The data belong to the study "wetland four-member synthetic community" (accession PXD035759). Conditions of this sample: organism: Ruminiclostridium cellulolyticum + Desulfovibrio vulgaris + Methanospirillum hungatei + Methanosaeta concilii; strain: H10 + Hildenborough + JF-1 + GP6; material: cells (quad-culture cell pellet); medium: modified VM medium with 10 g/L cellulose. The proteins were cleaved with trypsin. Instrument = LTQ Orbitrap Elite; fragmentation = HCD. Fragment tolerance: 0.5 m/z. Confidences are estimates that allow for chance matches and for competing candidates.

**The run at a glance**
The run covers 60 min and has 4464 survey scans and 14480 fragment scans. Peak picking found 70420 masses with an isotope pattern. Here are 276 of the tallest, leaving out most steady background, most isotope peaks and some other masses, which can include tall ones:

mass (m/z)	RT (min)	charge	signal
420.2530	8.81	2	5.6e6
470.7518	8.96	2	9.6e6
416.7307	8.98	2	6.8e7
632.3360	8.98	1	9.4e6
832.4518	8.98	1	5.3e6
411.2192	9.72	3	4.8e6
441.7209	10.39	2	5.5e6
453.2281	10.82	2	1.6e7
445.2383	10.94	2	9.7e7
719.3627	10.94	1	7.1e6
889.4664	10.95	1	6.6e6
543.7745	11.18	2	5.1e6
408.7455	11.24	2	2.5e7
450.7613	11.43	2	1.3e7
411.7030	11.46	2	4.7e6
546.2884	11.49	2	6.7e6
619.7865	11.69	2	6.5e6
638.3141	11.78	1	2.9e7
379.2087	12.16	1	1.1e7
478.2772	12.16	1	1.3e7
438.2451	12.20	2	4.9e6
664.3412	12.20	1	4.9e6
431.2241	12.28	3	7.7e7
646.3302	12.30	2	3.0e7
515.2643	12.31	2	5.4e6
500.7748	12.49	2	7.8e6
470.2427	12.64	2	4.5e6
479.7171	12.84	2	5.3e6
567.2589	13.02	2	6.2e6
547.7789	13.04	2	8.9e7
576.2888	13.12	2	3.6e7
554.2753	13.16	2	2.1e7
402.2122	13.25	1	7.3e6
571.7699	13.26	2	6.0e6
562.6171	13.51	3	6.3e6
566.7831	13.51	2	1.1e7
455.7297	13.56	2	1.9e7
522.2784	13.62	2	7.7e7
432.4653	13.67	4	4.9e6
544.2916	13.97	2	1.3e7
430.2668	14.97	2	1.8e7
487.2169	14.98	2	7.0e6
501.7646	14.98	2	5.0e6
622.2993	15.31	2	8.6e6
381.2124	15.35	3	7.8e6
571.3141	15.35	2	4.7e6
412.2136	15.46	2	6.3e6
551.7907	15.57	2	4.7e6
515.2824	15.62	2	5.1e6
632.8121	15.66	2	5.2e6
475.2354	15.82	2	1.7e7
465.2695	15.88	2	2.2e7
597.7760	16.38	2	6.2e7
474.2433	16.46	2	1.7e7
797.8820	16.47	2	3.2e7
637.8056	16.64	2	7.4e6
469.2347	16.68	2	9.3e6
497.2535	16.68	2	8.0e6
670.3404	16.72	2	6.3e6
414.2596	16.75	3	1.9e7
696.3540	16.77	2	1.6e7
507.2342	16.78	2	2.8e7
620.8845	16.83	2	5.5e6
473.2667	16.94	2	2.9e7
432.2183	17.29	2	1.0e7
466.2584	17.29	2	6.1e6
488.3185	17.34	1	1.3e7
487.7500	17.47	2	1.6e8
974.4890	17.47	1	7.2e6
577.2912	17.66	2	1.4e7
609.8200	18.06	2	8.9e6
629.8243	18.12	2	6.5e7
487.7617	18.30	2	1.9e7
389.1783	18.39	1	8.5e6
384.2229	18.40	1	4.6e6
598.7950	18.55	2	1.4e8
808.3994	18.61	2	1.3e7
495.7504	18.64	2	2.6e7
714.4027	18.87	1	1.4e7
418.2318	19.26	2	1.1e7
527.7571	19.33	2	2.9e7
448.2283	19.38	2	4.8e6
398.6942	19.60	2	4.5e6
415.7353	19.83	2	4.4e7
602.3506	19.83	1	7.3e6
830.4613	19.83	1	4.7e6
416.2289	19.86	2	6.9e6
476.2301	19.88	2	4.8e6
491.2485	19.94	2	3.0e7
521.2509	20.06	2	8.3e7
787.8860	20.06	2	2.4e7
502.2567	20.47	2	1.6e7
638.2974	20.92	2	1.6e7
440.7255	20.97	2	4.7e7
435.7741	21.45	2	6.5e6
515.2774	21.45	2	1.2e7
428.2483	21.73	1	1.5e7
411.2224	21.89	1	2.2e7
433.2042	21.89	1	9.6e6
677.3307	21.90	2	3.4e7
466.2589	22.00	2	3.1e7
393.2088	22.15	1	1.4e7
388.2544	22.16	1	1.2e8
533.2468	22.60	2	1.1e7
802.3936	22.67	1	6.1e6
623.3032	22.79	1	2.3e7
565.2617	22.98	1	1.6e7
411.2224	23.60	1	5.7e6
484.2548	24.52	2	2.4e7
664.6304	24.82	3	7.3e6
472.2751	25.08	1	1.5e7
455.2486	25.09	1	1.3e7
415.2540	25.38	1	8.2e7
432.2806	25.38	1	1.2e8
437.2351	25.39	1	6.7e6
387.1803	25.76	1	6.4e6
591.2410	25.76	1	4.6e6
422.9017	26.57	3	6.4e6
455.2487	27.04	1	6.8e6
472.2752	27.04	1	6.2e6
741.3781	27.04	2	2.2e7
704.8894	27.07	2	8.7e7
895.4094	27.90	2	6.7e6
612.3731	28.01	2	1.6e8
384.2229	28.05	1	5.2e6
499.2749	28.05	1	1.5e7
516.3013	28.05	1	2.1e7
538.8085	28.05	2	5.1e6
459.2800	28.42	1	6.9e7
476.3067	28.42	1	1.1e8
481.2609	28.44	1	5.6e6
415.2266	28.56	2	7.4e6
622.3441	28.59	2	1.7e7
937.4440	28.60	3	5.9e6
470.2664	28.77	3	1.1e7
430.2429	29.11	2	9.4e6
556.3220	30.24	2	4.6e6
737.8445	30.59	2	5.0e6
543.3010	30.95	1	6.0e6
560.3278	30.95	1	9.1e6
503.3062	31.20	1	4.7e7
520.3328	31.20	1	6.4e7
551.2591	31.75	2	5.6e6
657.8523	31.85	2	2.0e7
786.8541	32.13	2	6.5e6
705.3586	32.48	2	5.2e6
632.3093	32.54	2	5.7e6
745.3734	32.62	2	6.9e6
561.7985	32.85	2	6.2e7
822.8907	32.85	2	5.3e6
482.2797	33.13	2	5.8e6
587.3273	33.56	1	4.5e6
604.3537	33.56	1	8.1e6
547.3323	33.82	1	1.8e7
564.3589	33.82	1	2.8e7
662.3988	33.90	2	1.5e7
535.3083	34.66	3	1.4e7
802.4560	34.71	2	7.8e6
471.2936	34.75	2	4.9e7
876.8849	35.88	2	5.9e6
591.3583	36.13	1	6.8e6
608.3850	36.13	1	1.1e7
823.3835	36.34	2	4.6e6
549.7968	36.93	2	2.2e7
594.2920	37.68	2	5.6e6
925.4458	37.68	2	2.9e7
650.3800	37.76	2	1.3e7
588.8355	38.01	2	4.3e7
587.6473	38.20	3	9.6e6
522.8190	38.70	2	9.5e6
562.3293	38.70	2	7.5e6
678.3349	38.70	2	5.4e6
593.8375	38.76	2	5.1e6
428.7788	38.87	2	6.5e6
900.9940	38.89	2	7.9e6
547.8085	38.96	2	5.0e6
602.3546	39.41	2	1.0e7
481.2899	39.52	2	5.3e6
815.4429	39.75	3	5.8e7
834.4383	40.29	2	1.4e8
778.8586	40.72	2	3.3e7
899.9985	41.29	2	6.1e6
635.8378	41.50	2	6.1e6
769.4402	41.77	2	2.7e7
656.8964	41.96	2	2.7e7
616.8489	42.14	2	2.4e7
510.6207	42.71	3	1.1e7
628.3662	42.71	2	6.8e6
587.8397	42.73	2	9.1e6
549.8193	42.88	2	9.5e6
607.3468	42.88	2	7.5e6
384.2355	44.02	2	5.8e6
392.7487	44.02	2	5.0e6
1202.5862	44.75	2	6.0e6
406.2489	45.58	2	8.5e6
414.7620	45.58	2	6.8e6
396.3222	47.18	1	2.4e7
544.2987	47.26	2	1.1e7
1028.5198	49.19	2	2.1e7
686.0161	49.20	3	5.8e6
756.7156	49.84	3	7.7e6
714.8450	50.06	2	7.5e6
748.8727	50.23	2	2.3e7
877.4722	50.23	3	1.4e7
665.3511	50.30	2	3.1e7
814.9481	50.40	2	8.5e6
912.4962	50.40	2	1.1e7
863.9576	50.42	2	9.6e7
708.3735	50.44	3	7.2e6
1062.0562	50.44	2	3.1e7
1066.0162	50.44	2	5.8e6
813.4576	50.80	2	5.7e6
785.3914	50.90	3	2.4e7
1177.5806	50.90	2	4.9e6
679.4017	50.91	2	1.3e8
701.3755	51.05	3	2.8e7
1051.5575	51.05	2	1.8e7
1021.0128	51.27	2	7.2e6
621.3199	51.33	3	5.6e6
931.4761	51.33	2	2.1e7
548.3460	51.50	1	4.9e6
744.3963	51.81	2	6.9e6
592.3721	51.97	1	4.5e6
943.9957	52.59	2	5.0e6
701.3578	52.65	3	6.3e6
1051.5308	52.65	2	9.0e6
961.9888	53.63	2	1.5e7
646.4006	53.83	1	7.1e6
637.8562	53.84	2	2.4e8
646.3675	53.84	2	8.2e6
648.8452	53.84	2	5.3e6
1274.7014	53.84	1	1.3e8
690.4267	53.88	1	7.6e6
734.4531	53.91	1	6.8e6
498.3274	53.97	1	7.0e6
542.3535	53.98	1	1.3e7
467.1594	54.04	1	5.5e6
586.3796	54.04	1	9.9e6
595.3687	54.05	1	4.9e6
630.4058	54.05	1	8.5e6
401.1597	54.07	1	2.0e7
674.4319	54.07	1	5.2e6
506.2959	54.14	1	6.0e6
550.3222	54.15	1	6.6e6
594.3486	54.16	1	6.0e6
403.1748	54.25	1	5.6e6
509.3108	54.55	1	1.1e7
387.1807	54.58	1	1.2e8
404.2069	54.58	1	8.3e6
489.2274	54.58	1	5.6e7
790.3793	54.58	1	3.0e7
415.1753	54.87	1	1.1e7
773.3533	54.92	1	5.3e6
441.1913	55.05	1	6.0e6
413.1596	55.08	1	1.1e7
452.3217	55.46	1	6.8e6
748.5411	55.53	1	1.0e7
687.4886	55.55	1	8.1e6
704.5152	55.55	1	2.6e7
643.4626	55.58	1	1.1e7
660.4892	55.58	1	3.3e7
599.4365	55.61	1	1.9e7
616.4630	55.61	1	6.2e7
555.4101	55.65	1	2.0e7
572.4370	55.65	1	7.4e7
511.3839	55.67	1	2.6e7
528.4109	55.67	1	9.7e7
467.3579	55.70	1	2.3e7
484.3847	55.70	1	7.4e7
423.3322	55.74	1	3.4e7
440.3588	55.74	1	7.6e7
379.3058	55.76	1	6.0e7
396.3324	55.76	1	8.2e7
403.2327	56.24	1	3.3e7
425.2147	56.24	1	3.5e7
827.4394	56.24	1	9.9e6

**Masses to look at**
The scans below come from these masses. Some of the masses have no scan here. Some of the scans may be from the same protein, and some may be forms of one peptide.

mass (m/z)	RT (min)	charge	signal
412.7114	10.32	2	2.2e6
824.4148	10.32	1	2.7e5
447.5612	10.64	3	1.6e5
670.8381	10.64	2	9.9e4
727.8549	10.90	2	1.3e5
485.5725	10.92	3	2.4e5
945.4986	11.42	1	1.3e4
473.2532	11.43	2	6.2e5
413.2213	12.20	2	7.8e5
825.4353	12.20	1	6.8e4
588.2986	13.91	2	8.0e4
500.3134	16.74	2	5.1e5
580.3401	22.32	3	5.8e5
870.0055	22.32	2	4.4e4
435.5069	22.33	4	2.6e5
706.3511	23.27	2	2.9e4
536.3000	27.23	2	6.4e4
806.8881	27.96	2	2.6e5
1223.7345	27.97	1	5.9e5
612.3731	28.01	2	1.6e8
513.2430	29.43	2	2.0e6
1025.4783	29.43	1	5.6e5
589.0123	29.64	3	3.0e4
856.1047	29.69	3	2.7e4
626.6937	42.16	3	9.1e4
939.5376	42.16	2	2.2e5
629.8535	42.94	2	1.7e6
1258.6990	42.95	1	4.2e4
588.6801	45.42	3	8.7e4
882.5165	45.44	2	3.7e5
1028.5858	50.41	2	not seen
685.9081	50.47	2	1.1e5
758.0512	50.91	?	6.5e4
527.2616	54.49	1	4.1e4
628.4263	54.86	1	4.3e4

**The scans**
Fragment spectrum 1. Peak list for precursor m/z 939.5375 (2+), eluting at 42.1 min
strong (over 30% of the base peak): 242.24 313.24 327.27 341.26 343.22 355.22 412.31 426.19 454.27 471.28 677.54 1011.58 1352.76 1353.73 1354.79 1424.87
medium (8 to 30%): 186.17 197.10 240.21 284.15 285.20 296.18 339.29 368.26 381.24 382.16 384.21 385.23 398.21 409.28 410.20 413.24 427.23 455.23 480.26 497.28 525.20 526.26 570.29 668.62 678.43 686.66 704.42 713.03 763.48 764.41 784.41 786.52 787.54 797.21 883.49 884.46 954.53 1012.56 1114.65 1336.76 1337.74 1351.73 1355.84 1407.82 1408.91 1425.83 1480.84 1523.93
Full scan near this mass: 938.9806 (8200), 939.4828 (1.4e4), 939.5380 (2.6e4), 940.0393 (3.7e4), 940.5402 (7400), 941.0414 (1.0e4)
Rank 1: AGLIVAPAAQTVTDVKPLN (99%)
Protein: SLH domain-containing protein (Ccel_3398, B8I1Q1)
Ions assigned:
| m/z | ion |
|---|---|
| 242.24 | b(3) |
| 327.27 | a(4) |
| 343.22 | y(3) |
| 355.22 | b(4) |
| 454.27 | b(5) |
| 455.23 | b(5) isotope |
| 471.28 | y(4) |
| 497.28 | a(6) |
| 525.20 | b(6) |
| 570.29 | y(5) |
| 677.54 | y(13)^2 |
| 713.03 | y(14)^2 |
| 764.41 | b(9) |
| 786.52 | y(7) |
| 787.54 | y(7) isotope |
| 1114.65 | y(10) |
| 1353.73 | y(13) |
| 1354.79 | y(13) isotope |
| 1407.82 | b(15) |
| 1424.87 | y(14) |
| 1425.83 | y(14) isotope |
| 1523.93 | y(15) |

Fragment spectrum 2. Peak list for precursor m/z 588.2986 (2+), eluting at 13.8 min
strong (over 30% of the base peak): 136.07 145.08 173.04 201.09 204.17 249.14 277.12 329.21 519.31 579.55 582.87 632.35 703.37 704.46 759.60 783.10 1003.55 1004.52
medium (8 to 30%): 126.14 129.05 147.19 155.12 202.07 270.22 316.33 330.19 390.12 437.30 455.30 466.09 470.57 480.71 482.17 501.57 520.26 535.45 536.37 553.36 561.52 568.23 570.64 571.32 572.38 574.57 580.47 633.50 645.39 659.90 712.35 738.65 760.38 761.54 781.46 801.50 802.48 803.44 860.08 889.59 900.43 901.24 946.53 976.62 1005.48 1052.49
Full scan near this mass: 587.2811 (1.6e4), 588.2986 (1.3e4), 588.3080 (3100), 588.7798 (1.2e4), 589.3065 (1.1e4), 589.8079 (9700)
Rank 1: ATGGSVALQ(+0.98)ADGK (99%)
Protein: SLH domain-containing protein (Ccel_3398, B8I1Q1)
Ions assigned:
| m/z | ion |
|---|---|
| 129.05 | y(1)-H2O |
| 145.08 | a(2) |
| 147.19 | y(1) |
| 155.12 | b(2)-H2O |
| 173.04 | b(2) |
| 204.17 | y(2) |
| 390.12 | y(4) |
| 455.30 | b(6)-H2O |
| 519.31 | y(5) |
| 520.26 | y(5) isotope |
| 579.55 | precursor-H2O^2 |
| 632.35 | y(6) |
| 633.50 | y(6) isotope |
| 703.37 | y(7) |
| 704.46 | y(7) isotope |
| 802.48 | y(8) |
| 889.59 | y(9) |
| 946.53 | y(10) |
| 1003.55 | y(11) |
| 1004.52 | y(11) isotope |

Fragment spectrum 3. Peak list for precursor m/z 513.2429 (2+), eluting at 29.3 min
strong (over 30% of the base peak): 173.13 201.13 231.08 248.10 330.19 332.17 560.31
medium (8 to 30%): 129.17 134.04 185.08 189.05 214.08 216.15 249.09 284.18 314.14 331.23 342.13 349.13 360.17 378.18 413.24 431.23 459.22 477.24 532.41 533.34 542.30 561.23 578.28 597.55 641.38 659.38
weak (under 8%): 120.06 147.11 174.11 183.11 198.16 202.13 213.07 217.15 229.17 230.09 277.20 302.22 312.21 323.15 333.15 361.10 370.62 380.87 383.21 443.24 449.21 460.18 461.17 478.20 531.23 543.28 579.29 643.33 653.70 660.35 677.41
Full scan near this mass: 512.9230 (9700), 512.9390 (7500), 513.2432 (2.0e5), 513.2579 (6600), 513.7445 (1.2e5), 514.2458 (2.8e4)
Rank 1: TVEFTVTND (99%)
Protein: SLH domain-containing protein (Ccel_3398, B8I1Q1)
Ions assigned:
| m/z | ion |
|---|---|
| 120.06 | imm F |
| 134.04 | y(1) |
| 173.13 | a(2) |
| 183.11 | b(2)-H2O |
| 201.13 | b(2) |
| 231.08 | y(2)-NH3 |
| 248.10 | y(2) |
| 302.22 | a(3) |
| 312.21 | b(3)-H2O |
| 330.19 | b(3) |
| 349.13 | y(3) |
| 431.23 | y(4)-NH3 |
| 449.21 | a(4) |
| 459.22 | b(4)-H2O |
| 460.18 | b(4)-H2O isotope |
| 477.24 | b(4) |
| 478.20 | b(4) isotope |
| 531.23 | y(5)-H2O |
| 560.31 | b(5)-H2O |
| 561.23 | b(5)-H2O isotope |
| 578.28 | b(5) |
| 579.29 | b(5) isotope |
| 659.38 | b(6)-H2O |
| 660.35 | b(6)-H2O isotope |
| 677.41 | b(6) |

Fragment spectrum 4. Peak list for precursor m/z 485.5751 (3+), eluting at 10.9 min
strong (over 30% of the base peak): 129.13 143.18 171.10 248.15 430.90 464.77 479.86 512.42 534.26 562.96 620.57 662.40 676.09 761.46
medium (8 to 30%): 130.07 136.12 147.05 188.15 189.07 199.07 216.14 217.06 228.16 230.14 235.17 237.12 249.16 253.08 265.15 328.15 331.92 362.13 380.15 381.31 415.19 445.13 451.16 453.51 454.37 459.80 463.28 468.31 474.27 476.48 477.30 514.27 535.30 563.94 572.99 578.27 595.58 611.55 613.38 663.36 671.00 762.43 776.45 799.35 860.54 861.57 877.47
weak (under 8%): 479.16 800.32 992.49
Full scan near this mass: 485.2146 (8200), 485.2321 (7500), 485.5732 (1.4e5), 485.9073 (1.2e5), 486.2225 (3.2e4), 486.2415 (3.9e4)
Rank 1: NTDTYVVKGNDTK (99%)
Protein: SLH domain-containing protein (Ccel_3398, B8I1Q1)
Ions assigned:
| m/z | ion |
|---|---|
| 129.13 | y(1)-H2O |
| 136.12 | imm Y |
| 147.05 | y(1) |
| 188.15 | a(2) |
| 199.07 | b(2)-NH3 |
| 216.14 | b(2) |
| 230.14 | y(2)-H2O |
| 248.15 | y(2) |
| 331.92 | y(6)^2 |
| 381.31 | y(7)^2 |
| 415.19 | b(4)-NH3 |
| 430.90 | y(8)^2 |
| 477.30 | y(4) |
| 479.86 | precursor-H2O^3 |
| 512.42 | y(9)^2 |
| 534.26 | y(5) |
| 535.30 | y(5) isotope |
| 562.96 | y(10)^2 |
| 578.27 | b(5)-NH3 |
| 620.57 | y(11)^2 |
| 662.40 | y(6) |
| 663.36 | y(6) isotope |
| 671.00 | y(12)^2 |
| 761.46 | y(7) |
| 762.43 | y(7) isotope |
| 860.54 | y(8) |
| 861.57 | y(8) isotope |

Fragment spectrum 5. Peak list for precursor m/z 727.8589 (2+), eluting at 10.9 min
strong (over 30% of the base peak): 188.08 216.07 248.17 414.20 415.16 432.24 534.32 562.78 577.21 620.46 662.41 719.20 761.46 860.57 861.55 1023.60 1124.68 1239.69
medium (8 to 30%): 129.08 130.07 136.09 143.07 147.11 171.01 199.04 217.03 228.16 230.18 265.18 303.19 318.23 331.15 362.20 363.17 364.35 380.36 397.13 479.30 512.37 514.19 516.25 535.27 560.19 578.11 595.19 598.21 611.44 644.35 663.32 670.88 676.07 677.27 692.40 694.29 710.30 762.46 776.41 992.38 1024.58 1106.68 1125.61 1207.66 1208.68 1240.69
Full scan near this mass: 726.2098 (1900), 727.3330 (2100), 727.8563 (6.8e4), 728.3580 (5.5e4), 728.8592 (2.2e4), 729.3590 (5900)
The same neutral mass as scan 4, at another charge and at about the same time. Shared peaks include scan 4's y(5), y(6), y(7), y(8), y(9)^2, y(10)^2, y(11)^2 and y(12)^2.
Rank 1: NTDTYVVKGNDTK (99%)
Protein: SLH domain-containing protein (Ccel_3398, B8I1Q1)
Ions assigned:
| m/z | ion |
|---|---|
| 129.08 | y(1)-H2O |
| 136.09 | imm Y |
| 147.11 | y(1) |
| 188.08 | a(2) |
| 199.04 | b(2)-NH3 |
| 216.07 | b(2) |
| 230.18 | y(2)-H2O |
| 248.17 | y(2) |
| 303.19 | a(3) |
| 331.15 | b(3) |
| 414.20 | b(4)-H2O |
| 432.24 | b(4) |
| 512.37 | y(9)^2 |
| 534.32 | y(5) |
| 535.27 | y(5) isotope |
| 562.78 | y(10)^2 |
| 577.21 | b(5)-H2O |
| 595.19 | b(5) |
| 620.46 | y(11)^2 |
| 644.35 | y(6)-H2O |
| 662.41 | y(6) |
| 663.32 | y(6) isotope |
| 670.88 | y(12)^2 |
| 694.29 | b(6) |
| 719.20 | precursor-H2O^2 |
| 761.46 | y(7) |
| 762.46 | y(7) isotope |
| 776.41 | b(7)-NH3 |
| 860.57 | y(8) |
| 861.55 | y(8) isotope |
| 1023.60 | y(9) |
| 1024.58 | y(9) isotope |
| 1106.68 | y(10)-H2O |
| 1124.68 | y(10) |
| 1125.61 | y(10) isotope |
| 1207.66 | b(11) |
| 1208.68 | b(11) isotope |
| 1239.69 | y(11) |
| 1240.69 | y(11) isotope |

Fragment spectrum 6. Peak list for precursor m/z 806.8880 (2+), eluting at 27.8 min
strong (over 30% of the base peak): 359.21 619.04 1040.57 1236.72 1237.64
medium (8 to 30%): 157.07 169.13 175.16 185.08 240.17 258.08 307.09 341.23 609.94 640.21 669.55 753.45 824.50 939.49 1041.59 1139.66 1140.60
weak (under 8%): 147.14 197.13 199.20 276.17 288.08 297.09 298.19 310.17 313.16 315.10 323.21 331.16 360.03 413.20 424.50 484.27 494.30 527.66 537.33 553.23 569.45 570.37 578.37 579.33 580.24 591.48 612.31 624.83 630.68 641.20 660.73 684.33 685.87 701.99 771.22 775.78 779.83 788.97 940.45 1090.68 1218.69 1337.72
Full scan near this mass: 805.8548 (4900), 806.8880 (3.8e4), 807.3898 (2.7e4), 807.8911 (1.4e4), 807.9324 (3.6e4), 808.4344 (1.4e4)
Rank 1: SSTTPVTDAISGGEYK (99%)
Protein: SLH domain-containing protein (Ccel_3398, B8I1Q1)
Ions assigned:
| m/z | ion |
|---|---|
| 157.07 | b(2)-H2O |
| 175.16 | b(2) |
| 258.08 | b(3)-H2O |
| 276.17 | b(3) |
| 310.17 | y(2) |
| 359.21 | b(4)-H2O |
| 360.03 | b(4)-H2O isotope |
| 553.23 | y(5) |
| 609.94 | y(12)-H2O^2 |
| 619.04 | y(12)^2 |
| 640.21 | y(6) |
| 641.20 | y(6) isotope |
| 669.55 | y(13)^2 |
| 753.45 | y(7) |
| 824.50 | y(8) |
| 939.49 | y(9) |
| 940.45 | y(9) isotope |
| 1040.57 | y(10) |
| 1041.59 | y(10) isotope |
| 1139.66 | y(11) |
| 1218.69 | y(12)-H2O |
| 1236.72 | y(12) |
| 1237.64 | y(12) isotope |
| 1337.72 | y(13) |

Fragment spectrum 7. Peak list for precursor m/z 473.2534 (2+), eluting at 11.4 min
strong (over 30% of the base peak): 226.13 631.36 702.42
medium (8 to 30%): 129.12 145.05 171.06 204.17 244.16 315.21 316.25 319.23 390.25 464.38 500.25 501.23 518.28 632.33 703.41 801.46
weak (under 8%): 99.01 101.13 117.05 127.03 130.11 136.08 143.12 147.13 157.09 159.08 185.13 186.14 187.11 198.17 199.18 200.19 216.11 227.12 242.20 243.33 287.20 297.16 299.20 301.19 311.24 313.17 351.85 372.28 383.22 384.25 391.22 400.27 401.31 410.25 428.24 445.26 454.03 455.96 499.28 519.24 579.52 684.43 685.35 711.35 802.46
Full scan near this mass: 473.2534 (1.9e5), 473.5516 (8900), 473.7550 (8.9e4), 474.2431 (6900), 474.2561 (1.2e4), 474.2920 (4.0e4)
Against scan 2, the neutral mass is about 230.09 Da lighter. Shared peaks include that scan's y(1), y(2) and y(4).
Rank 1: GSVALQADGK (99%)
Protein: SLH domain-containing protein (Ccel_3398, B8I1Q1)
Ions assigned:
| m/z | ion |
|---|---|
| 117.05 | a(2) |
| 127.03 | b(2)-H2O |
| 129.12 | y(1)-H2O |
| 145.05 | b(2) |
| 147.13 | y(1) |
| 187.11 | y(2)-NH3 |
| 204.17 | y(2) |
| 216.11 | a(3) |
| 226.13 | b(3)-H2O |
| 244.16 | b(3) |
| 287.20 | a(4) |
| 297.16 | b(4)-H2O |
| 301.19 | y(3)-H2O |
| 315.21 | b(4) |
| 319.23 | y(3) |
| 372.28 | y(4)-H2O |
| 390.25 | y(4) |
| 391.22 | y(4) isotope |
| 410.25 | b(5)-H2O |
| 428.24 | b(5) |
| 464.38 | precursor-H2O^2 |
| 500.25 | y(5)-H2O |
| 501.23 | y(5)-NH3 |
| 518.28 | y(5) |
| 519.24 | y(5) isotope |
| 631.36 | y(6) |
| 632.33 | y(6) isotope |
| 684.43 | y(7)-H2O |
| 685.35 | y(7)-NH3 |
| 702.42 | y(7) |
| 703.41 | y(7) isotope |
| 801.46 | y(8) |
| 802.46 | y(8) isotope |

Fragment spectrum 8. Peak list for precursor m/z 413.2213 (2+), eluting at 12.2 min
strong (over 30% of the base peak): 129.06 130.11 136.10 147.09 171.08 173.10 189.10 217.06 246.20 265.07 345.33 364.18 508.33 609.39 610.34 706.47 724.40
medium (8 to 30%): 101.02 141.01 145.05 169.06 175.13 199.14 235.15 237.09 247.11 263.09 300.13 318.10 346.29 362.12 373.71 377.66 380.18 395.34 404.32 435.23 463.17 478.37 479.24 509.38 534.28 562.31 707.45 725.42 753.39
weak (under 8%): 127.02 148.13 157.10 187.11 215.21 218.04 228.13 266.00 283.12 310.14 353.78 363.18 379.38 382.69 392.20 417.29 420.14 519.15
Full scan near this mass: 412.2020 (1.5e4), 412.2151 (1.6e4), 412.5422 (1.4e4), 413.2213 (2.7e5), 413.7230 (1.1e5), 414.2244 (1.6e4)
Rank 1: TDTYVVK (99%)
Protein: SLH domain-containing protein (Ccel_3398, B8I1Q1)
Ions assigned:
| m/z | ion |
|---|---|
| 129.06 | y(1)-H2O |
| 136.10 | imm Y |
| 147.09 | y(1) |
| 189.10 | a(2) |
| 199.14 | b(2)-H2O |
| 217.06 | b(2) |
| 228.13 | y(2)-H2O |
| 246.20 | y(2) |
| 300.13 | b(3)-H2O |
| 318.10 | b(3) |
| 345.33 | y(3) |
| 353.78 | y(6)-H2O^2 |
| 404.32 | precursor-H2O^2 |
| 463.17 | b(4)-H2O |
| 508.33 | y(4) |
| 509.38 | y(4) isotope |
| 562.31 | b(5)-H2O |
| 609.39 | y(5) |
| 610.34 | y(5) isotope |
| 724.40 | y(6) |
| 725.42 | y(6) isotope |

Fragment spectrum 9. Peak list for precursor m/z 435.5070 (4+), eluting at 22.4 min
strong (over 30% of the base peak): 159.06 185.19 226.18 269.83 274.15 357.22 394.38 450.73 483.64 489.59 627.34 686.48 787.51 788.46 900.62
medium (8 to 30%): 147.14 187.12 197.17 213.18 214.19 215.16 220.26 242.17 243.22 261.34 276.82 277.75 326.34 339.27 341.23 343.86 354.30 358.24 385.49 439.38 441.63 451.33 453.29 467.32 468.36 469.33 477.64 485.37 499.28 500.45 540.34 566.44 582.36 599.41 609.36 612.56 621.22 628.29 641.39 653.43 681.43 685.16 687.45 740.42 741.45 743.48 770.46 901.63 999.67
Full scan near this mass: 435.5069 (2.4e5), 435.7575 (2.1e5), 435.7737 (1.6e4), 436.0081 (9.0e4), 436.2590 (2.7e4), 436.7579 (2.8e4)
Rank 1: SADPKQIVLTSNKPLK (99%)
Protein: SLH domain-containing protein (Ccel_3398, B8I1Q1)
Ions assigned:
| m/z | ion |
|---|---|
| 147.14 | y(1) |
| 159.06 | b(2) |
| 242.17 | y(2)-H2O |
| 243.22 | y(2)-NH3 or y(4)^2 |
| 274.15 | b(3) |
| 339.27 | y(3)-H2O |
| 343.86 | y(6)^2 |
| 357.22 | y(3) |
| 358.24 | y(3) isotope |
| 394.38 | y(7)^2 |
| 450.73 | y(8)^2 |
| 467.32 | y(4)-H2O |
| 485.37 | y(4) |
| 489.59 | y(13)^3 |
| 499.28 | b(5) |
| 500.45 | y(9)^2 |
| 582.36 | y(5)-NH3 |
| 599.41 | y(5) |
| 609.36 | b(6)-H2O |
| 621.22 | y(11)^2 |
| 627.34 | b(6) |
| 628.29 | b(6) isotope |
| 685.16 | y(12)^2 |
| 686.48 | y(6) |
| 687.45 | y(6) isotope |
| 740.42 | b(7) or b(14)^2 |
| 770.46 | y(7)-NH3 |
| 787.51 | y(7) |
| 788.46 | y(7) isotope |
| 900.62 | y(8) |
| 901.63 | y(8) isotope |
| 999.67 | y(9) |

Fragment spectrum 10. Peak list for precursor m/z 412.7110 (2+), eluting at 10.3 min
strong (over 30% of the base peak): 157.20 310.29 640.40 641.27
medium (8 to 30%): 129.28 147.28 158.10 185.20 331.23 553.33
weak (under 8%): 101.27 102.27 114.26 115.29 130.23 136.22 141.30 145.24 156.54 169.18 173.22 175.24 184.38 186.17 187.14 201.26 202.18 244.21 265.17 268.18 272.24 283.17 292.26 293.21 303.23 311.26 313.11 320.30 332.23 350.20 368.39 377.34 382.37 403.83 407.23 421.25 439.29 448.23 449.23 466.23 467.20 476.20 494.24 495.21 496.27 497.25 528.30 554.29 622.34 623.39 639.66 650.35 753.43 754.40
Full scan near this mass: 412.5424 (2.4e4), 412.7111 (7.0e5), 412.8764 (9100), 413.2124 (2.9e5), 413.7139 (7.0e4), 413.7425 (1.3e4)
Against scan 6, this peptide measures about 788.35 Da lighter. Shared peaks include that scan's y(2), y(5), y(6) and y(7).
Rank 1: AISGGEYK (99%)
Protein: SLH domain-containing protein (Ccel_3398, B8I1Q1)
Ions assigned:
| m/z | ion |
|---|---|
| 129.28 | y(1)-H2O |
| 136.22 | imm Y |
| 147.28 | y(1) |
| 157.20 | a(2) |
| 185.20 | b(2) |
| 244.21 | a(3) |
| 292.26 | y(2)-H2O |
| 310.29 | y(2) |
| 377.34 | y(7)^2 |
| 421.25 | y(3)-H2O |
| 439.29 | y(3) |
| 496.27 | y(4) |
| 553.33 | y(5) |
| 554.29 | y(5) isotope |
| 622.34 | y(6)-H2O |
| 640.40 | y(6) |
| 641.27 | y(6) isotope |
| 650.35 | a(7) |
| 753.43 | y(7) |
| 754.40 | y(7) isotope |

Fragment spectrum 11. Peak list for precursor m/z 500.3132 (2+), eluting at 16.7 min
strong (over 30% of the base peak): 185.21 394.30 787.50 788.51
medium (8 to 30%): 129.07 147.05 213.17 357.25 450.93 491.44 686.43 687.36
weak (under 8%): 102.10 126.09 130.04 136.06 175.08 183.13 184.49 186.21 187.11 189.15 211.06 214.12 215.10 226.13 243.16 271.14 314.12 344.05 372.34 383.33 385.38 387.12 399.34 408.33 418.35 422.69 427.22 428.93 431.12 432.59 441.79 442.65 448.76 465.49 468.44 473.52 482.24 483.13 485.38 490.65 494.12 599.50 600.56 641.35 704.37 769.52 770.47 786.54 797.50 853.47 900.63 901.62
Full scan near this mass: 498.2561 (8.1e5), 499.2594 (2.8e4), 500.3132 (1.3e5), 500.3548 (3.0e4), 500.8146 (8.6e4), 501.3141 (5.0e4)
Against scan 9, the neutral mass is about 739.39 Da lighter. The peaks in common include that scan's y(3), y(4), y(5), y(6), y(7), y(7)^2, y(8) and y(8)^2.
Rank 1: VLTSNKPLK (99%)
Protein: SLH domain-containing protein (Ccel_3398, B8I1Q1)
Ions assigned:
| m/z | ion |
|---|---|
| 129.07 | y(1)-H2O |
| 147.05 | y(1) |
| 185.21 | a(2) |
| 213.17 | b(2) |
| 314.12 | b(3) |
| 357.25 | y(3) |
| 383.33 | b(4)-H2O |
| 394.30 | y(7)^2 |
| 450.93 | y(8)^2 |
| 485.38 | y(4) |
| 491.44 | precursor-H2O^2 |
| 599.50 | y(5) |
| 686.43 | y(6) |
| 687.36 | y(6) isotope |
| 769.52 | y(7)-H2O |
| 787.50 | y(7) |
| 788.51 | y(7) isotope |
| 853.47 | b(8) |
| 900.63 | y(8) |
| 901.62 | y(8) isotope |

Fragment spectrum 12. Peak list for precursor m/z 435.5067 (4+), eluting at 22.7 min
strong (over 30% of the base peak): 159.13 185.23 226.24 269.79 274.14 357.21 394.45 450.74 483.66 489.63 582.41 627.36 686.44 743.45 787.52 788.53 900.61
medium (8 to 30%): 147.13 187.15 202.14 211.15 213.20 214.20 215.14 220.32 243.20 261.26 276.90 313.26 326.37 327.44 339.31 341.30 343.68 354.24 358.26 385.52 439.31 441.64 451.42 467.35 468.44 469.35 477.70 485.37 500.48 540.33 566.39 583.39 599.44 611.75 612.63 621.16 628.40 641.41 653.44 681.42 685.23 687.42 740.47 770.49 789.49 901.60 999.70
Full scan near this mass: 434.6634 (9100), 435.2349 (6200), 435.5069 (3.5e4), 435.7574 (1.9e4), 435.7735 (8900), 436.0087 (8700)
Same precursor as scan 9 and at about the same time. Recurring here: that scan's y(7)^2, y(8), y(8)^2, y(9), y(9)^2, y(11)^2, y(12)^2 and y(13)^3.
Rank 1: SADPKQIVLTSNKPLK (99%)
Protein: SLH domain-containing protein (Ccel_3398, B8I1Q1)
Ions assigned:
| m/z | ion |
|---|---|
| 147.13 | y(1) |
| 159.13 | b(2) |
| 243.20 | y(2)-NH3 or y(4)^2 |
| 274.14 | b(3) |
| 339.31 | y(3)-H2O |
| 357.21 | y(3) |
| 358.26 | y(3) isotope |
| 394.45 | y(7)^2 |
| 450.74 | y(8)^2 |
| 467.35 | y(4)-H2O |
| 468.44 | y(4)-H2O isotope |
| 485.37 | y(4) |
| 489.63 | y(13)^3 |
| 500.48 | y(9)^2 |
| 582.41 | y(5)-NH3 |
| 583.39 | y(5)-NH3 isotope |
| 599.44 | y(5) |
| 621.16 | y(11)^2 |
| 627.36 | b(6) |
| 628.40 | b(6) isotope |
| 685.23 | y(12)^2 |
| 686.44 | y(6) |
| 687.42 | y(6) isotope |
| 740.47 | b(7) or b(14)^2 |
| 770.49 | y(7)-NH3 |
| 787.52 | y(7) |
| 788.53 | y(7) isotope |
| 900.61 | y(8) |
| 901.60 | y(8) isotope |
| 999.70 | y(9) |

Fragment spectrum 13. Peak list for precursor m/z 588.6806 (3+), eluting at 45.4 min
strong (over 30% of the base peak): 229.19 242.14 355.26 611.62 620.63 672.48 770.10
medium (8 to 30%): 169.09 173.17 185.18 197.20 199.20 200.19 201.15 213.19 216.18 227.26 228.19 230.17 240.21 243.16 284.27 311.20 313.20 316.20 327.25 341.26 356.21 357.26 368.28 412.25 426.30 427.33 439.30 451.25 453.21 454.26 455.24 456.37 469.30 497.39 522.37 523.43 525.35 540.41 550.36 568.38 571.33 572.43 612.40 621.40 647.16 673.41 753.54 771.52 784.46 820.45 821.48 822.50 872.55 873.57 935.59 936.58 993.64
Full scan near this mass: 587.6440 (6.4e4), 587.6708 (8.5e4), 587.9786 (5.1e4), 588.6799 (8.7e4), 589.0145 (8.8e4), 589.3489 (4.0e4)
Relative to scan 1, this peptide measures about 114.04 Da lighter. Shared peaks include that scan's b(3), b(4), b(5) and b(6). Moved by the same mass, divided by the ion's charge: scan 1's y(3) to 229.19 (y(2) here), y(4) to 357.26 (y(3) here), y(5) to 456.37 (y(4) here), y(7) to 672.48 (y(6) here), y(13)^2 to 620.63 (y(12)^2 here).
Rank 1: AGLIVAPAAQTVTDVKPL (99%)
Protein: SLH domain-containing protein (Ccel_3398, B8I1Q1)
Ions assigned:
| m/z | ion |
|---|---|
| 229.19 | y(2) |
| 242.14 | b(3) |
| 327.25 | a(4) |
| 355.26 | b(4) |
| 356.21 | b(4) isotope |
| 357.26 | y(3) |
| 426.30 | a(5) |
| 439.30 | y(4)-NH3 |
| 454.26 | b(5) |
| 455.24 | b(5) isotope |
| 456.37 | y(4) |
| 497.39 | b(11)^2 or a(6) |
| 525.35 | b(6) |
| 571.33 | y(5) |
| 620.63 | y(12)^2 |
| 672.48 | y(6) |
| 673.41 | y(6) isotope |
| 771.52 | y(7) |
| 872.55 | y(8) |
| 873.57 | y(8) isotope |
| 993.64 | b(11) |

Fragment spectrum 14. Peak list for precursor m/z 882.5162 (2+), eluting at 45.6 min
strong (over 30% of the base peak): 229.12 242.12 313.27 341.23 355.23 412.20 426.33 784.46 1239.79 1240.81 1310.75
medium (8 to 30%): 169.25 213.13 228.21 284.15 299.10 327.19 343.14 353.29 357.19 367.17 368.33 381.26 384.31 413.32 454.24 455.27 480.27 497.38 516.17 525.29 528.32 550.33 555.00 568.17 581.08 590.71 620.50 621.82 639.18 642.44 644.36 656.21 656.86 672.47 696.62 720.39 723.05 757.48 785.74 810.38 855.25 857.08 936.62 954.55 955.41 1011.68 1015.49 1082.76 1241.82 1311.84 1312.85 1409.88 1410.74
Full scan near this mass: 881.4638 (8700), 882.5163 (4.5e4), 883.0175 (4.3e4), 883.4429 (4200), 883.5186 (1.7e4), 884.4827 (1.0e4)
The same neutral mass as scan 13, at another charge and at about the same time. Shared peaks include scan 13's b(3), b(4), b(5), b(6), y(2), y(3), y(6) and y(12)^2.
Rank 1: AGLIVAPAAQTVTDVKPL (90%)
Protein: SLH domain-containing protein (Ccel_3398, B8I1Q1)
Ions assigned:
| m/z | ion |
|---|---|
| 229.12 | y(2) |
| 242.12 | b(3) |
| 327.19 | a(4) |
| 355.23 | b(4) |
| 357.19 | y(3) |
| 426.33 | a(5) |
| 454.24 | b(5) |
| 497.38 | a(6) |
| 525.29 | b(6) |
| 620.50 | y(12)^2 |
| 672.47 | y(6) |
| 1239.79 | y(12) |
| 1240.81 | y(12) isotope |
| 1310.75 | y(13) |
| 1311.84 | y(13) isotope |
| 1409.88 | y(14) |
| 1410.74 | y(14) isotope |

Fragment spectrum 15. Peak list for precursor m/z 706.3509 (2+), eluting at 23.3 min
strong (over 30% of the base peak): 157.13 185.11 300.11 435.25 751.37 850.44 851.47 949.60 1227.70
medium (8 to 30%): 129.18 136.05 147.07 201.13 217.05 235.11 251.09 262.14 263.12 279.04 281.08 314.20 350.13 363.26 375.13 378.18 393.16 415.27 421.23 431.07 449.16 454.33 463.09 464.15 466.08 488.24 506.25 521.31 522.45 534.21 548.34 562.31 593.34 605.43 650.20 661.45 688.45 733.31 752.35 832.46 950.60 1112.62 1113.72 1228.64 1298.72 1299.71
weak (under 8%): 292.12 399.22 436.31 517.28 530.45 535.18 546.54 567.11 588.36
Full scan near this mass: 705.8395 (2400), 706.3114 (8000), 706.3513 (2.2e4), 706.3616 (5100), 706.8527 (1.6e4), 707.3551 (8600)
Rank 1: IAN(+0.98)YVVTEGTTDK (99%)
Protein: SLH domain-containing protein (Ccel_3398, B8I1Q1)
Ions assigned:
| m/z | ion |
|---|---|
| 129.18 | y(1)-H2O |
| 136.05 | imm Y |
| 147.07 | y(1) |
| 157.13 | a(2) |
| 185.11 | b(2) |
| 262.14 | y(2) |
| 300.11 | b(3) |
| 363.26 | y(3) |
| 435.25 | a(4) |
| 463.09 | b(4) |
| 521.31 | y(5) |
| 522.45 | y(5) isotope |
| 534.21 | a(5) |
| 562.31 | b(5) |
| 650.20 | y(6) |
| 661.45 | b(6) |
| 733.31 | y(7)-H2O |
| 751.37 | y(7) |
| 752.35 | y(7) isotope |
| 832.46 | y(8)-H2O |
| 850.44 | y(8) |
| 851.47 | y(8) isotope |
| 949.60 | y(9) |
| 950.60 | y(9) isotope |
| 1112.62 | y(10) |
| 1113.72 | y(10) isotope |
| 1227.70 | y(11) |
| 1228.64 | y(11) isotope |
| 1298.72 | y(12) |
| 1299.71 | y(12) isotope |

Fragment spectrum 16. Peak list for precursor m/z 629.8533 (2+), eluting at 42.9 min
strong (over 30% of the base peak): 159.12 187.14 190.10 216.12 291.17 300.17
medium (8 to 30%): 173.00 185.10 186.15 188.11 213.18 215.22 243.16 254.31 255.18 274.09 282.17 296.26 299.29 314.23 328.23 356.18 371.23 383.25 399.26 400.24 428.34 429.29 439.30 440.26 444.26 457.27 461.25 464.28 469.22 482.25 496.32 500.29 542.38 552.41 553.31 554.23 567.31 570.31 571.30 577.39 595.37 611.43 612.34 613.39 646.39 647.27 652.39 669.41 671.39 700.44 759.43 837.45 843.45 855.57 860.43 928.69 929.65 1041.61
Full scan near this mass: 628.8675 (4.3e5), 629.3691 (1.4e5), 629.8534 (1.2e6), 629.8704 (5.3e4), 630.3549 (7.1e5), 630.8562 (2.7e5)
Rank 1: SVIVTLGQGITNG (99%)
Protein: SLH domain-containing protein (Ccel_3398, B8I1Q1)
Ions assigned:
| m/z | ion |
|---|---|
| 159.12 | a(2) |
| 187.14 | b(2) |
| 190.10 | y(2) |
| 274.09 | y(3)-NH3 |
| 282.17 | b(3)-H2O |
| 291.17 | y(3) |
| 300.17 | b(3) |
| 399.26 | b(4) |
| 400.24 | b(4) isotope |
| 444.26 | y(5)-NH3 |
| 461.25 | y(5) |
| 482.25 | b(5)-H2O |
| 500.29 | b(5) |
| 595.37 | b(6)-H2O |
| 613.39 | b(6) |
| 646.39 | y(7) |
| 647.27 | y(7) isotope |
| 652.39 | b(7)-H2O |
| 759.43 | y(8) |
| 837.45 | b(9)-H2O |
| 843.45 | y(9)-NH3 |
| 855.57 | b(9) |
| 860.43 | y(9) |

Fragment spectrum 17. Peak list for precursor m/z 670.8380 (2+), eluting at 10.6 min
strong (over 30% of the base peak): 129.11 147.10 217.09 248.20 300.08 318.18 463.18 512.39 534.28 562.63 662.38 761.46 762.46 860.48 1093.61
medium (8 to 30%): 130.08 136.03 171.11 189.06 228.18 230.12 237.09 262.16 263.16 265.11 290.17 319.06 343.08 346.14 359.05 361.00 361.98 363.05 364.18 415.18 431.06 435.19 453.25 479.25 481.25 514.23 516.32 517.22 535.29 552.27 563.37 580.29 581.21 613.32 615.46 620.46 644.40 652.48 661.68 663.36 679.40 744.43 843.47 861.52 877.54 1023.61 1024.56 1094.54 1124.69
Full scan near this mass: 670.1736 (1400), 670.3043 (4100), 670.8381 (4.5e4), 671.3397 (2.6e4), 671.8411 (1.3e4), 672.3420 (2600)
Relative to scan 5, the neutral mass is about 114.04 Da lighter. Shared peaks include scan 5's y(5), y(6), y(7), y(8), y(9), y(9)^2, y(10) and y(11)^2. Shifted by that mass: that scan's b(3) to 217.09 (b(2) here), b(4) to 318.18 (b(3) here), b(5) to 481.25 (b(4) here), b(6) to 580.29 (b(5) here), b(11) to 1093.61 (b(10) here).
Rank 1: TDTYVVKGNDTK (99%)
Protein: SLH domain-containing protein (Ccel_3398, B8I1Q1)
Ions assigned:
| m/z | ion |
|---|---|
| 129.11 | y(1)-H2O |
| 136.03 | imm Y |
| 147.10 | y(1) |
| 189.06 | a(2) |
| 217.09 | b(2) |
| 248.20 | y(2) |
| 290.17 | a(3) |
| 300.08 | b(3)-H2O |
| 318.18 | b(3) |
| 431.06 | y(8)^2 |
| 453.25 | a(4) |
| 463.18 | b(4)-H2O |
| 481.25 | b(4) |
| 512.39 | y(9)^2 |
| 516.32 | y(5)-H2O |
| 534.28 | y(5) |
| 535.29 | y(5) isotope |
| 552.27 | a(5) |
| 580.29 | b(5) |
| 581.21 | b(5) isotope |
| 620.46 | y(11)^2 |
| 644.40 | y(6)-H2O |
| 662.38 | y(6) |
| 663.36 | y(6) isotope |
| 679.40 | b(6) |
| 744.43 | y(7)-NH3 |
| 761.46 | y(7) |
| 762.46 | y(7) isotope |
| 843.47 | y(8)-NH3 |
| 860.48 | y(8) |
| 861.52 | y(8) isotope |
| 1023.61 | y(9) |
| 1024.56 | y(9) isotope |
| 1093.61 | b(10) |
| 1094.54 | b(10) isotope |
| 1124.69 | y(10) |

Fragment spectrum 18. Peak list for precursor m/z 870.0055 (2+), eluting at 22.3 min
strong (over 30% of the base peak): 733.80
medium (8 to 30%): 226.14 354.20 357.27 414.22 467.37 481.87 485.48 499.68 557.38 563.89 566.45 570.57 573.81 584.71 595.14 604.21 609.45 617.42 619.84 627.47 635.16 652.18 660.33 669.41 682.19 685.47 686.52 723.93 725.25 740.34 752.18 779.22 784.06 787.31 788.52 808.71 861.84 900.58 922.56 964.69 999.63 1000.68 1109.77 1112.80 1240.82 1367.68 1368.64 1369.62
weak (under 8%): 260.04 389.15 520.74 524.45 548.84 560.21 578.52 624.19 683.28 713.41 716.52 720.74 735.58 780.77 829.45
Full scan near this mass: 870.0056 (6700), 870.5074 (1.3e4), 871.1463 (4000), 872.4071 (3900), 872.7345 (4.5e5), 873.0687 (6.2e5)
The same neutral mass as scan 12, in a different charge state and at about the same time. Shared peaks include that scan's b(6), y(3), y(4), y(6), y(7), y(8) and y(9).
Rank 1: SADPKQIVLTSNKPLK (99%)
Protein: SLH domain-containing protein (Ccel_3398, B8I1Q1)
Ions assigned:
| m/z | ion |
|---|---|
| 260.04 | y(2) |
| 357.27 | y(3) |
| 467.37 | y(4)-H2O |
| 485.48 | y(4) |
| 609.45 | b(6)-H2O |
| 627.47 | b(6) |
| 669.41 | y(6)-NH3 |
| 686.52 | y(6) |
| 733.80 | y(13)^2 |
| 740.34 | b(7) |
| 787.31 | y(7) |
| 900.58 | y(8) |
| 999.63 | y(9) |
| 1000.68 | y(9) isotope |
| 1112.80 | y(10) |
| 1240.82 | y(11) |

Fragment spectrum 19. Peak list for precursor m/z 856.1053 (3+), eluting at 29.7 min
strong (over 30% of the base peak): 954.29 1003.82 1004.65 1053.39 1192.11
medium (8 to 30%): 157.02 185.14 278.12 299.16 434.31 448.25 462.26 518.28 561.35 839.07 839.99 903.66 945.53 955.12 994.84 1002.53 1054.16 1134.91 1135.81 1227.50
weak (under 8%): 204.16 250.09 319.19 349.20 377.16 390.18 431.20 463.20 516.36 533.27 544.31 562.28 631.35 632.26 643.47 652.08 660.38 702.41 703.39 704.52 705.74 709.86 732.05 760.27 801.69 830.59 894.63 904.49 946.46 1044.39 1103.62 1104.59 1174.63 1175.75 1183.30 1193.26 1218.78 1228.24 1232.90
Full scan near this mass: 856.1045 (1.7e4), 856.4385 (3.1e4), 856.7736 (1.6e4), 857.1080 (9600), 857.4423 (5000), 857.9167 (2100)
Compared with scan 7, this peptide measures about 1620.80 Da heavier. Recurring here: that scan's y(2), y(3), y(4), y(5), y(6) and y(7).
Rank 1: IANYVVTEGTTDKATGGSVALQADGK (99%)
Protein: SLH domain-containing protein (Ccel_3398, B8I1Q1)
Ions assigned:
| m/z | ion |
|---|---|
| 185.14 | b(2) |
| 204.16 | y(2) |
| 299.16 | b(3) |
| 319.19 | y(3) |
| 390.18 | y(4) |
| 434.31 | a(4) |
| 462.26 | b(4) |
| 463.20 | b(4) isotope |
| 518.28 | y(5) |
| 544.31 | b(5)-NH3 |
| 561.35 | b(5) |
| 562.28 | b(5) isotope |
| 631.35 | y(6) |
| 652.08 | y(14)^2 |
| 660.38 | b(6) |
| 702.41 | y(7) |
| 839.07 | y(18)^2 |
| 903.66 | y(19)^2 |
| 945.53 | y(10) |
| 946.46 | y(10) isotope |
| 954.29 | y(20)^2 |
| 1002.53 | y(11) |
| 1003.82 | y(21)^2 |
| 1053.39 | y(22)^2 |
| 1103.62 | y(12) |
| 1104.59 | y(12) isotope |
| 1134.91 | y(23)^2 |
| 1174.63 | y(13) |
| 1175.75 | y(13) isotope |
| 1227.50 | y(25)^2 |

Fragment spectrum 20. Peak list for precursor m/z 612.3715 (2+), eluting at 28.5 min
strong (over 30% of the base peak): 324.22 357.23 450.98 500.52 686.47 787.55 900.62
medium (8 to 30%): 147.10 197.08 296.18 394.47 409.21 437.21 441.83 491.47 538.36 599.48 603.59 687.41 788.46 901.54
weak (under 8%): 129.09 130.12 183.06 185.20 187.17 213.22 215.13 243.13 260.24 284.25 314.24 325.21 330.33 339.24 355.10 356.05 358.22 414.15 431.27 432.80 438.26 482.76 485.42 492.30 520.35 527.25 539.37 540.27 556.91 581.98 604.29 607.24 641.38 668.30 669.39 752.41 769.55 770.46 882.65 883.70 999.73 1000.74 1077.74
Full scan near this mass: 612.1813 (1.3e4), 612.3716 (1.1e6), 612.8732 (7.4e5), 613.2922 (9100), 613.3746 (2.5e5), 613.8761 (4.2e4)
Relative to scan 11, this peptide measures about 224.12 Da heavier. The peaks in common include scan 11's y(3), y(4), y(5), y(6), y(7), y(7)^2, y(8) and y(8)^2. Moved by the same mass: scan 11's b(2) to 437.21 (b(4) here), b(3) to 538.36 (b(5) here), b(8) to 1077.74 (b(10) here).
Rank 1: (-17.03)-QIVLTSNKPLK (99%)
Protein: SLH domain-containing protein (Ccel_3398, B8I1Q1)
Ions assigned:
| m/z | ion |
|---|---|
| 129.09 | y(1)-H2O |
| 147.10 | y(1) |
| 197.08 | a(2) |
| 243.13 | y(2)-NH3 |
| 260.24 | y(2) |
| 296.18 | a(3) |
| 324.22 | b(3) |
| 339.24 | y(3)-H2O |
| 357.23 | y(3) |
| 358.22 | y(3) isotope |
| 394.47 | y(7)^2 |
| 409.21 | a(4) |
| 437.21 | b(4) |
| 438.26 | b(4) isotope |
| 441.83 | y(8)-H2O^2 |
| 450.98 | y(8)^2 |
| 485.42 | y(4) |
| 491.47 | y(9)-H2O^2 |
| 500.52 | y(9)^2 |
| 520.35 | b(5)-H2O |
| 538.36 | b(5) |
| 539.37 | b(5) isotope |
| 556.91 | y(10)^2 |
| 599.48 | y(5) |
| 603.59 | precursor-H2O^2 |
| 686.47 | y(6) |
| 687.41 | y(6) isotope |
| 769.55 | y(7)-H2O |
| 787.55 | y(7) |
| 788.46 | y(7) isotope |
| 882.65 | y(8)-H2O |
| 900.62 | y(8) |
| 901.54 | y(8) isotope |
| 999.73 | y(9) |
| 1000.74 | y(9) isotope |
| 1077.74 | b(10) |

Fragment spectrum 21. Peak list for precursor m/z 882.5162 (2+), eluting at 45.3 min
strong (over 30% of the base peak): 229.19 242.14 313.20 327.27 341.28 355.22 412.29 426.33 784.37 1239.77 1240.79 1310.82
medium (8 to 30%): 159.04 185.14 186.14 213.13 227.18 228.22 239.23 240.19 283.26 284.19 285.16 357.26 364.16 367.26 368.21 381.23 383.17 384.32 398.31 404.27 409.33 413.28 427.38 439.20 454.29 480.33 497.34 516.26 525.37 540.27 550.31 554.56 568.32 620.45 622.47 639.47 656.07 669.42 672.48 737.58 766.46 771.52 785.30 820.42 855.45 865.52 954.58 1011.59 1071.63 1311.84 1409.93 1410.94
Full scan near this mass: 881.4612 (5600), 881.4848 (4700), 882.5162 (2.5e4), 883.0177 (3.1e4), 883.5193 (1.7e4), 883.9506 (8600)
The same precursor as scan 14 and at about the same time. Shared peaks include scan 14's b(6), y(2), y(3), y(6), y(12), y(12)^2, y(13) and y(14).
Rank 1: AGLIVAPAAQTVTDVKPL (99%)
Protein: SLH domain-containing protein (Ccel_3398, B8I1Q1)
Ions assigned:
| m/z | ion |
|---|---|
| 229.19 | y(2) |
| 242.14 | b(3) |
| 327.27 | a(4) |
| 355.22 | b(4) |
| 357.26 | y(3) |
| 426.33 | a(5) |
| 454.29 | b(5) |
| 497.34 | a(6) |
| 525.37 | b(6) |
| 620.45 | y(12)^2 |
| 622.47 | b(7) |
| 656.07 | y(13)^2 |
| 672.48 | y(6) |
| 771.52 | y(7) |
| 1071.63 | y(10) |
| 1239.77 | y(12) |
| 1240.79 | y(12) isotope |
| 1310.82 | y(13) |
| 1311.84 | y(13) isotope |
| 1409.93 | y(14) |
| 1410.94 | y(14) isotope |

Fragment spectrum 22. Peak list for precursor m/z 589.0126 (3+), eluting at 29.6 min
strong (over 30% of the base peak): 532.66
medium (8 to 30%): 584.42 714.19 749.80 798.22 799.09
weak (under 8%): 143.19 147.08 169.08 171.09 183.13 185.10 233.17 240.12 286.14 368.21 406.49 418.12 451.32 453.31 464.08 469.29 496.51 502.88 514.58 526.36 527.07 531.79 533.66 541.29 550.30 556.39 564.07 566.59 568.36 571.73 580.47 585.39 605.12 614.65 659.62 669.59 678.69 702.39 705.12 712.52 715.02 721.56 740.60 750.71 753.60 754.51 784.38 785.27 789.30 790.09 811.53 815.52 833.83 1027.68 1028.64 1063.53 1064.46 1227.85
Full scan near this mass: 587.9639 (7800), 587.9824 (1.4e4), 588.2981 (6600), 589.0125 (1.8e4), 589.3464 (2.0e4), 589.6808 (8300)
Rank 1: VAPAAQTVTDVKPLNLK (99%)
Protein: SLH domain-containing protein (Ccel_3398, B8I1Q1)
Ions assigned:
| m/z | ion |
|---|---|
| 143.19 | a(2) |
| 147.08 | y(1) |
| 171.09 | b(2) |
| 240.12 | a(3) |
| 406.49 | y(7)^2 |
| 464.08 | y(8)^2 |
| 514.58 | y(9)^2 |
| 532.66 | y(15)^3 |
| 584.42 | y(5) |
| 585.39 | y(5) isotope |
| 614.65 | y(11)^2 |
| 678.69 | y(12)^2 |
| 712.52 | y(6) |
| 714.19 | y(13)^2 |
| 749.80 | y(14)^2 |
| 753.60 | b(15)^2 |
| 798.22 | y(15)^2 |
| 811.53 | y(7) |
| 1027.68 | y(9) |
| 1028.64 | y(9) isotope |
| 1227.85 | y(11) |

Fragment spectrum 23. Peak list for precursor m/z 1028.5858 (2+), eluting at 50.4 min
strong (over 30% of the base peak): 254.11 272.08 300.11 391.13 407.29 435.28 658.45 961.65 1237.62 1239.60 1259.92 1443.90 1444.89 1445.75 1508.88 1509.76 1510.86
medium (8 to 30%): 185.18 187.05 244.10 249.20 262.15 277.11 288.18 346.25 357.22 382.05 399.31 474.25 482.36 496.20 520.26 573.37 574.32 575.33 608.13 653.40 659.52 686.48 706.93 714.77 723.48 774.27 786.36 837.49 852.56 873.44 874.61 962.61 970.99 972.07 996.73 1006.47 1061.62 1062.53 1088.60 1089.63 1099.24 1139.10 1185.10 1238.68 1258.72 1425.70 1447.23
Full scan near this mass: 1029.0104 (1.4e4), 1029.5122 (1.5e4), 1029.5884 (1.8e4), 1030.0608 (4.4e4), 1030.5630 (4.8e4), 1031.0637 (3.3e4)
Against scan 16, this peptide measures about 797.46 Da heavier. Shared peaks include that scan's b(2), b(3) and b(4). Moved by the same mass: scan 16's y(3) to 1088.60 (y(11) here), y(5) to 1258.72 (y(13) here), y(7) to 1443.90 (y(15) here).
Rank 1: SVIVTLGQGITNGATAVVEVK (90%)
Protein: SLH domain-containing protein (Ccel_3398, B8I1Q1)
Ions assigned:
| m/z | ion |
|---|---|
| 187.05 | b(2) |
| 272.08 | a(3) |
| 300.11 | b(3) |
| 357.22 | y(3)-H2O |
| 399.31 | b(4) |
| 474.25 | y(4) |
| 482.36 | b(5)-H2O |
| 573.37 | y(5) |
| 653.40 | b(7)-NH3 |
| 837.49 | b(9)-H2O |
| 873.44 | y(9) |
| 1088.60 | y(11) |
| 1258.72 | y(13) |
| 1443.90 | y(15) |
| 1444.89 | y(15) isotope |

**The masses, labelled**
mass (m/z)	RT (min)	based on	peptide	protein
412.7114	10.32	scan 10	AISGGEYK	SLH domain-containing protein (B8I1Q1)
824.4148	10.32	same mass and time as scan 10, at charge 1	AISGGEYK	SLH domain-containing protein (B8I1Q1)
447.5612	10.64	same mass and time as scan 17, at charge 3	TDTYVVKGNDTK	SLH domain-containing protein (B8I1Q1)
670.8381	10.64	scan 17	TDTYVVKGNDTK	SLH domain-containing protein (B8I1Q1)
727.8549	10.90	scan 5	NTDTYVVKGNDTK	SLH domain-containing protein (B8I1Q1)
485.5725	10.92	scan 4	NTDTYVVKGNDTK	SLH domain-containing protein (B8I1Q1)
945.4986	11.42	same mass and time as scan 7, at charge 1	GSVALQADGK	SLH domain-containing protein (B8I1Q1)
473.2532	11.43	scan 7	GSVALQADGK	SLH domain-containing protein (B8I1Q1)
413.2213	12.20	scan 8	TDTYVVK	SLH domain-containing protein (B8I1Q1)
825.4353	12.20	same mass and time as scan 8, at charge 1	TDTYVVK	SLH domain-containing protein (B8I1Q1)
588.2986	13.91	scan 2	ATGGSVALQ(+0.98)ADGK	SLH domain-containing protein (B8I1Q1)
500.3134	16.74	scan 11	VLTSNKPLK	SLH domain-containing protein (B8I1Q1)
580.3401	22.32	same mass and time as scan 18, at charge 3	SADPKQIVLTSNKPLK	SLH domain-containing protein (B8I1Q1)
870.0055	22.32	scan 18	SADPKQIVLTSNKPLK	SLH domain-containing protein (B8I1Q1)
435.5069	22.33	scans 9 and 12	SADPKQIVLTSNKPLK	SLH domain-containing protein (B8I1Q1)
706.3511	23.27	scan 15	IAN(+0.98)YVVTEGTTDK	SLH domain-containing protein (B8I1Q1)
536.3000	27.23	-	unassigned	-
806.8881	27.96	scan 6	SSTTPVTDAISGGEYK	SLH domain-containing protein (B8I1Q1)
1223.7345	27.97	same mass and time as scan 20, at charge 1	(-17.03)-QIVLTSNKPLK	SLH domain-containing protein (B8I1Q1)
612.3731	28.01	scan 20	(-17.03)-QIVLTSNKPLK	SLH domain-containing protein (B8I1Q1)
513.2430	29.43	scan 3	TVEFTVTND	SLH domain-containing protein (B8I1Q1)
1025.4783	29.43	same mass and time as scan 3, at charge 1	TVEFTVTND	SLH domain-containing protein (B8I1Q1)
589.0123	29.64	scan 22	VAPAAQTVTDVKPLNLK	SLH domain-containing protein (B8I1Q1)
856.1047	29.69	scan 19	IANYVVTEGTTDKATGGSVALQADGK	SLH domain-containing protein (B8I1Q1)
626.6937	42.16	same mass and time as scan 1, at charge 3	AGLIVAPAAQTVTDVKPLN	SLH domain-containing protein (B8I1Q1)
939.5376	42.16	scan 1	AGLIVAPAAQTVTDVKPLN	SLH domain-containing protein (B8I1Q1)
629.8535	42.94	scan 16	SVIVTLGQGITNG	SLH domain-containing protein (B8I1Q1)
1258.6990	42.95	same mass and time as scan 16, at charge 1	SVIVTLGQGITNG	SLH domain-containing protein (B8I1Q1)
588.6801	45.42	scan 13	AGLIVAPAAQTVTDVKPL	SLH domain-containing protein (B8I1Q1)
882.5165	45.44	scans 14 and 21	AGLIVAPAAQTVTDVKPL	SLH domain-containing protein (B8I1Q1)
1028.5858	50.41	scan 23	SVIVTLGQGITNGATAVVEVK	SLH domain-containing protein (B8I1Q1)
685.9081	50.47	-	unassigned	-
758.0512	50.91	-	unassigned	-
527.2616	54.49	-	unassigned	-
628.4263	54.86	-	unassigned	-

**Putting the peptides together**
- Scans 1, 2, 3, 4, 5, 6, 7, 8, 9, 10, 11, 12, 13, 14, 15, 16, 17, 18, 19, 20, 21, 22 and 23: 18 peptides of SLH domain-containing protein (Ccel_3398, B8I1Q1). These scans cover residues 219-239, 257-303, 346-361, 414-422, 432-447 and 463-475 of its 974 residues.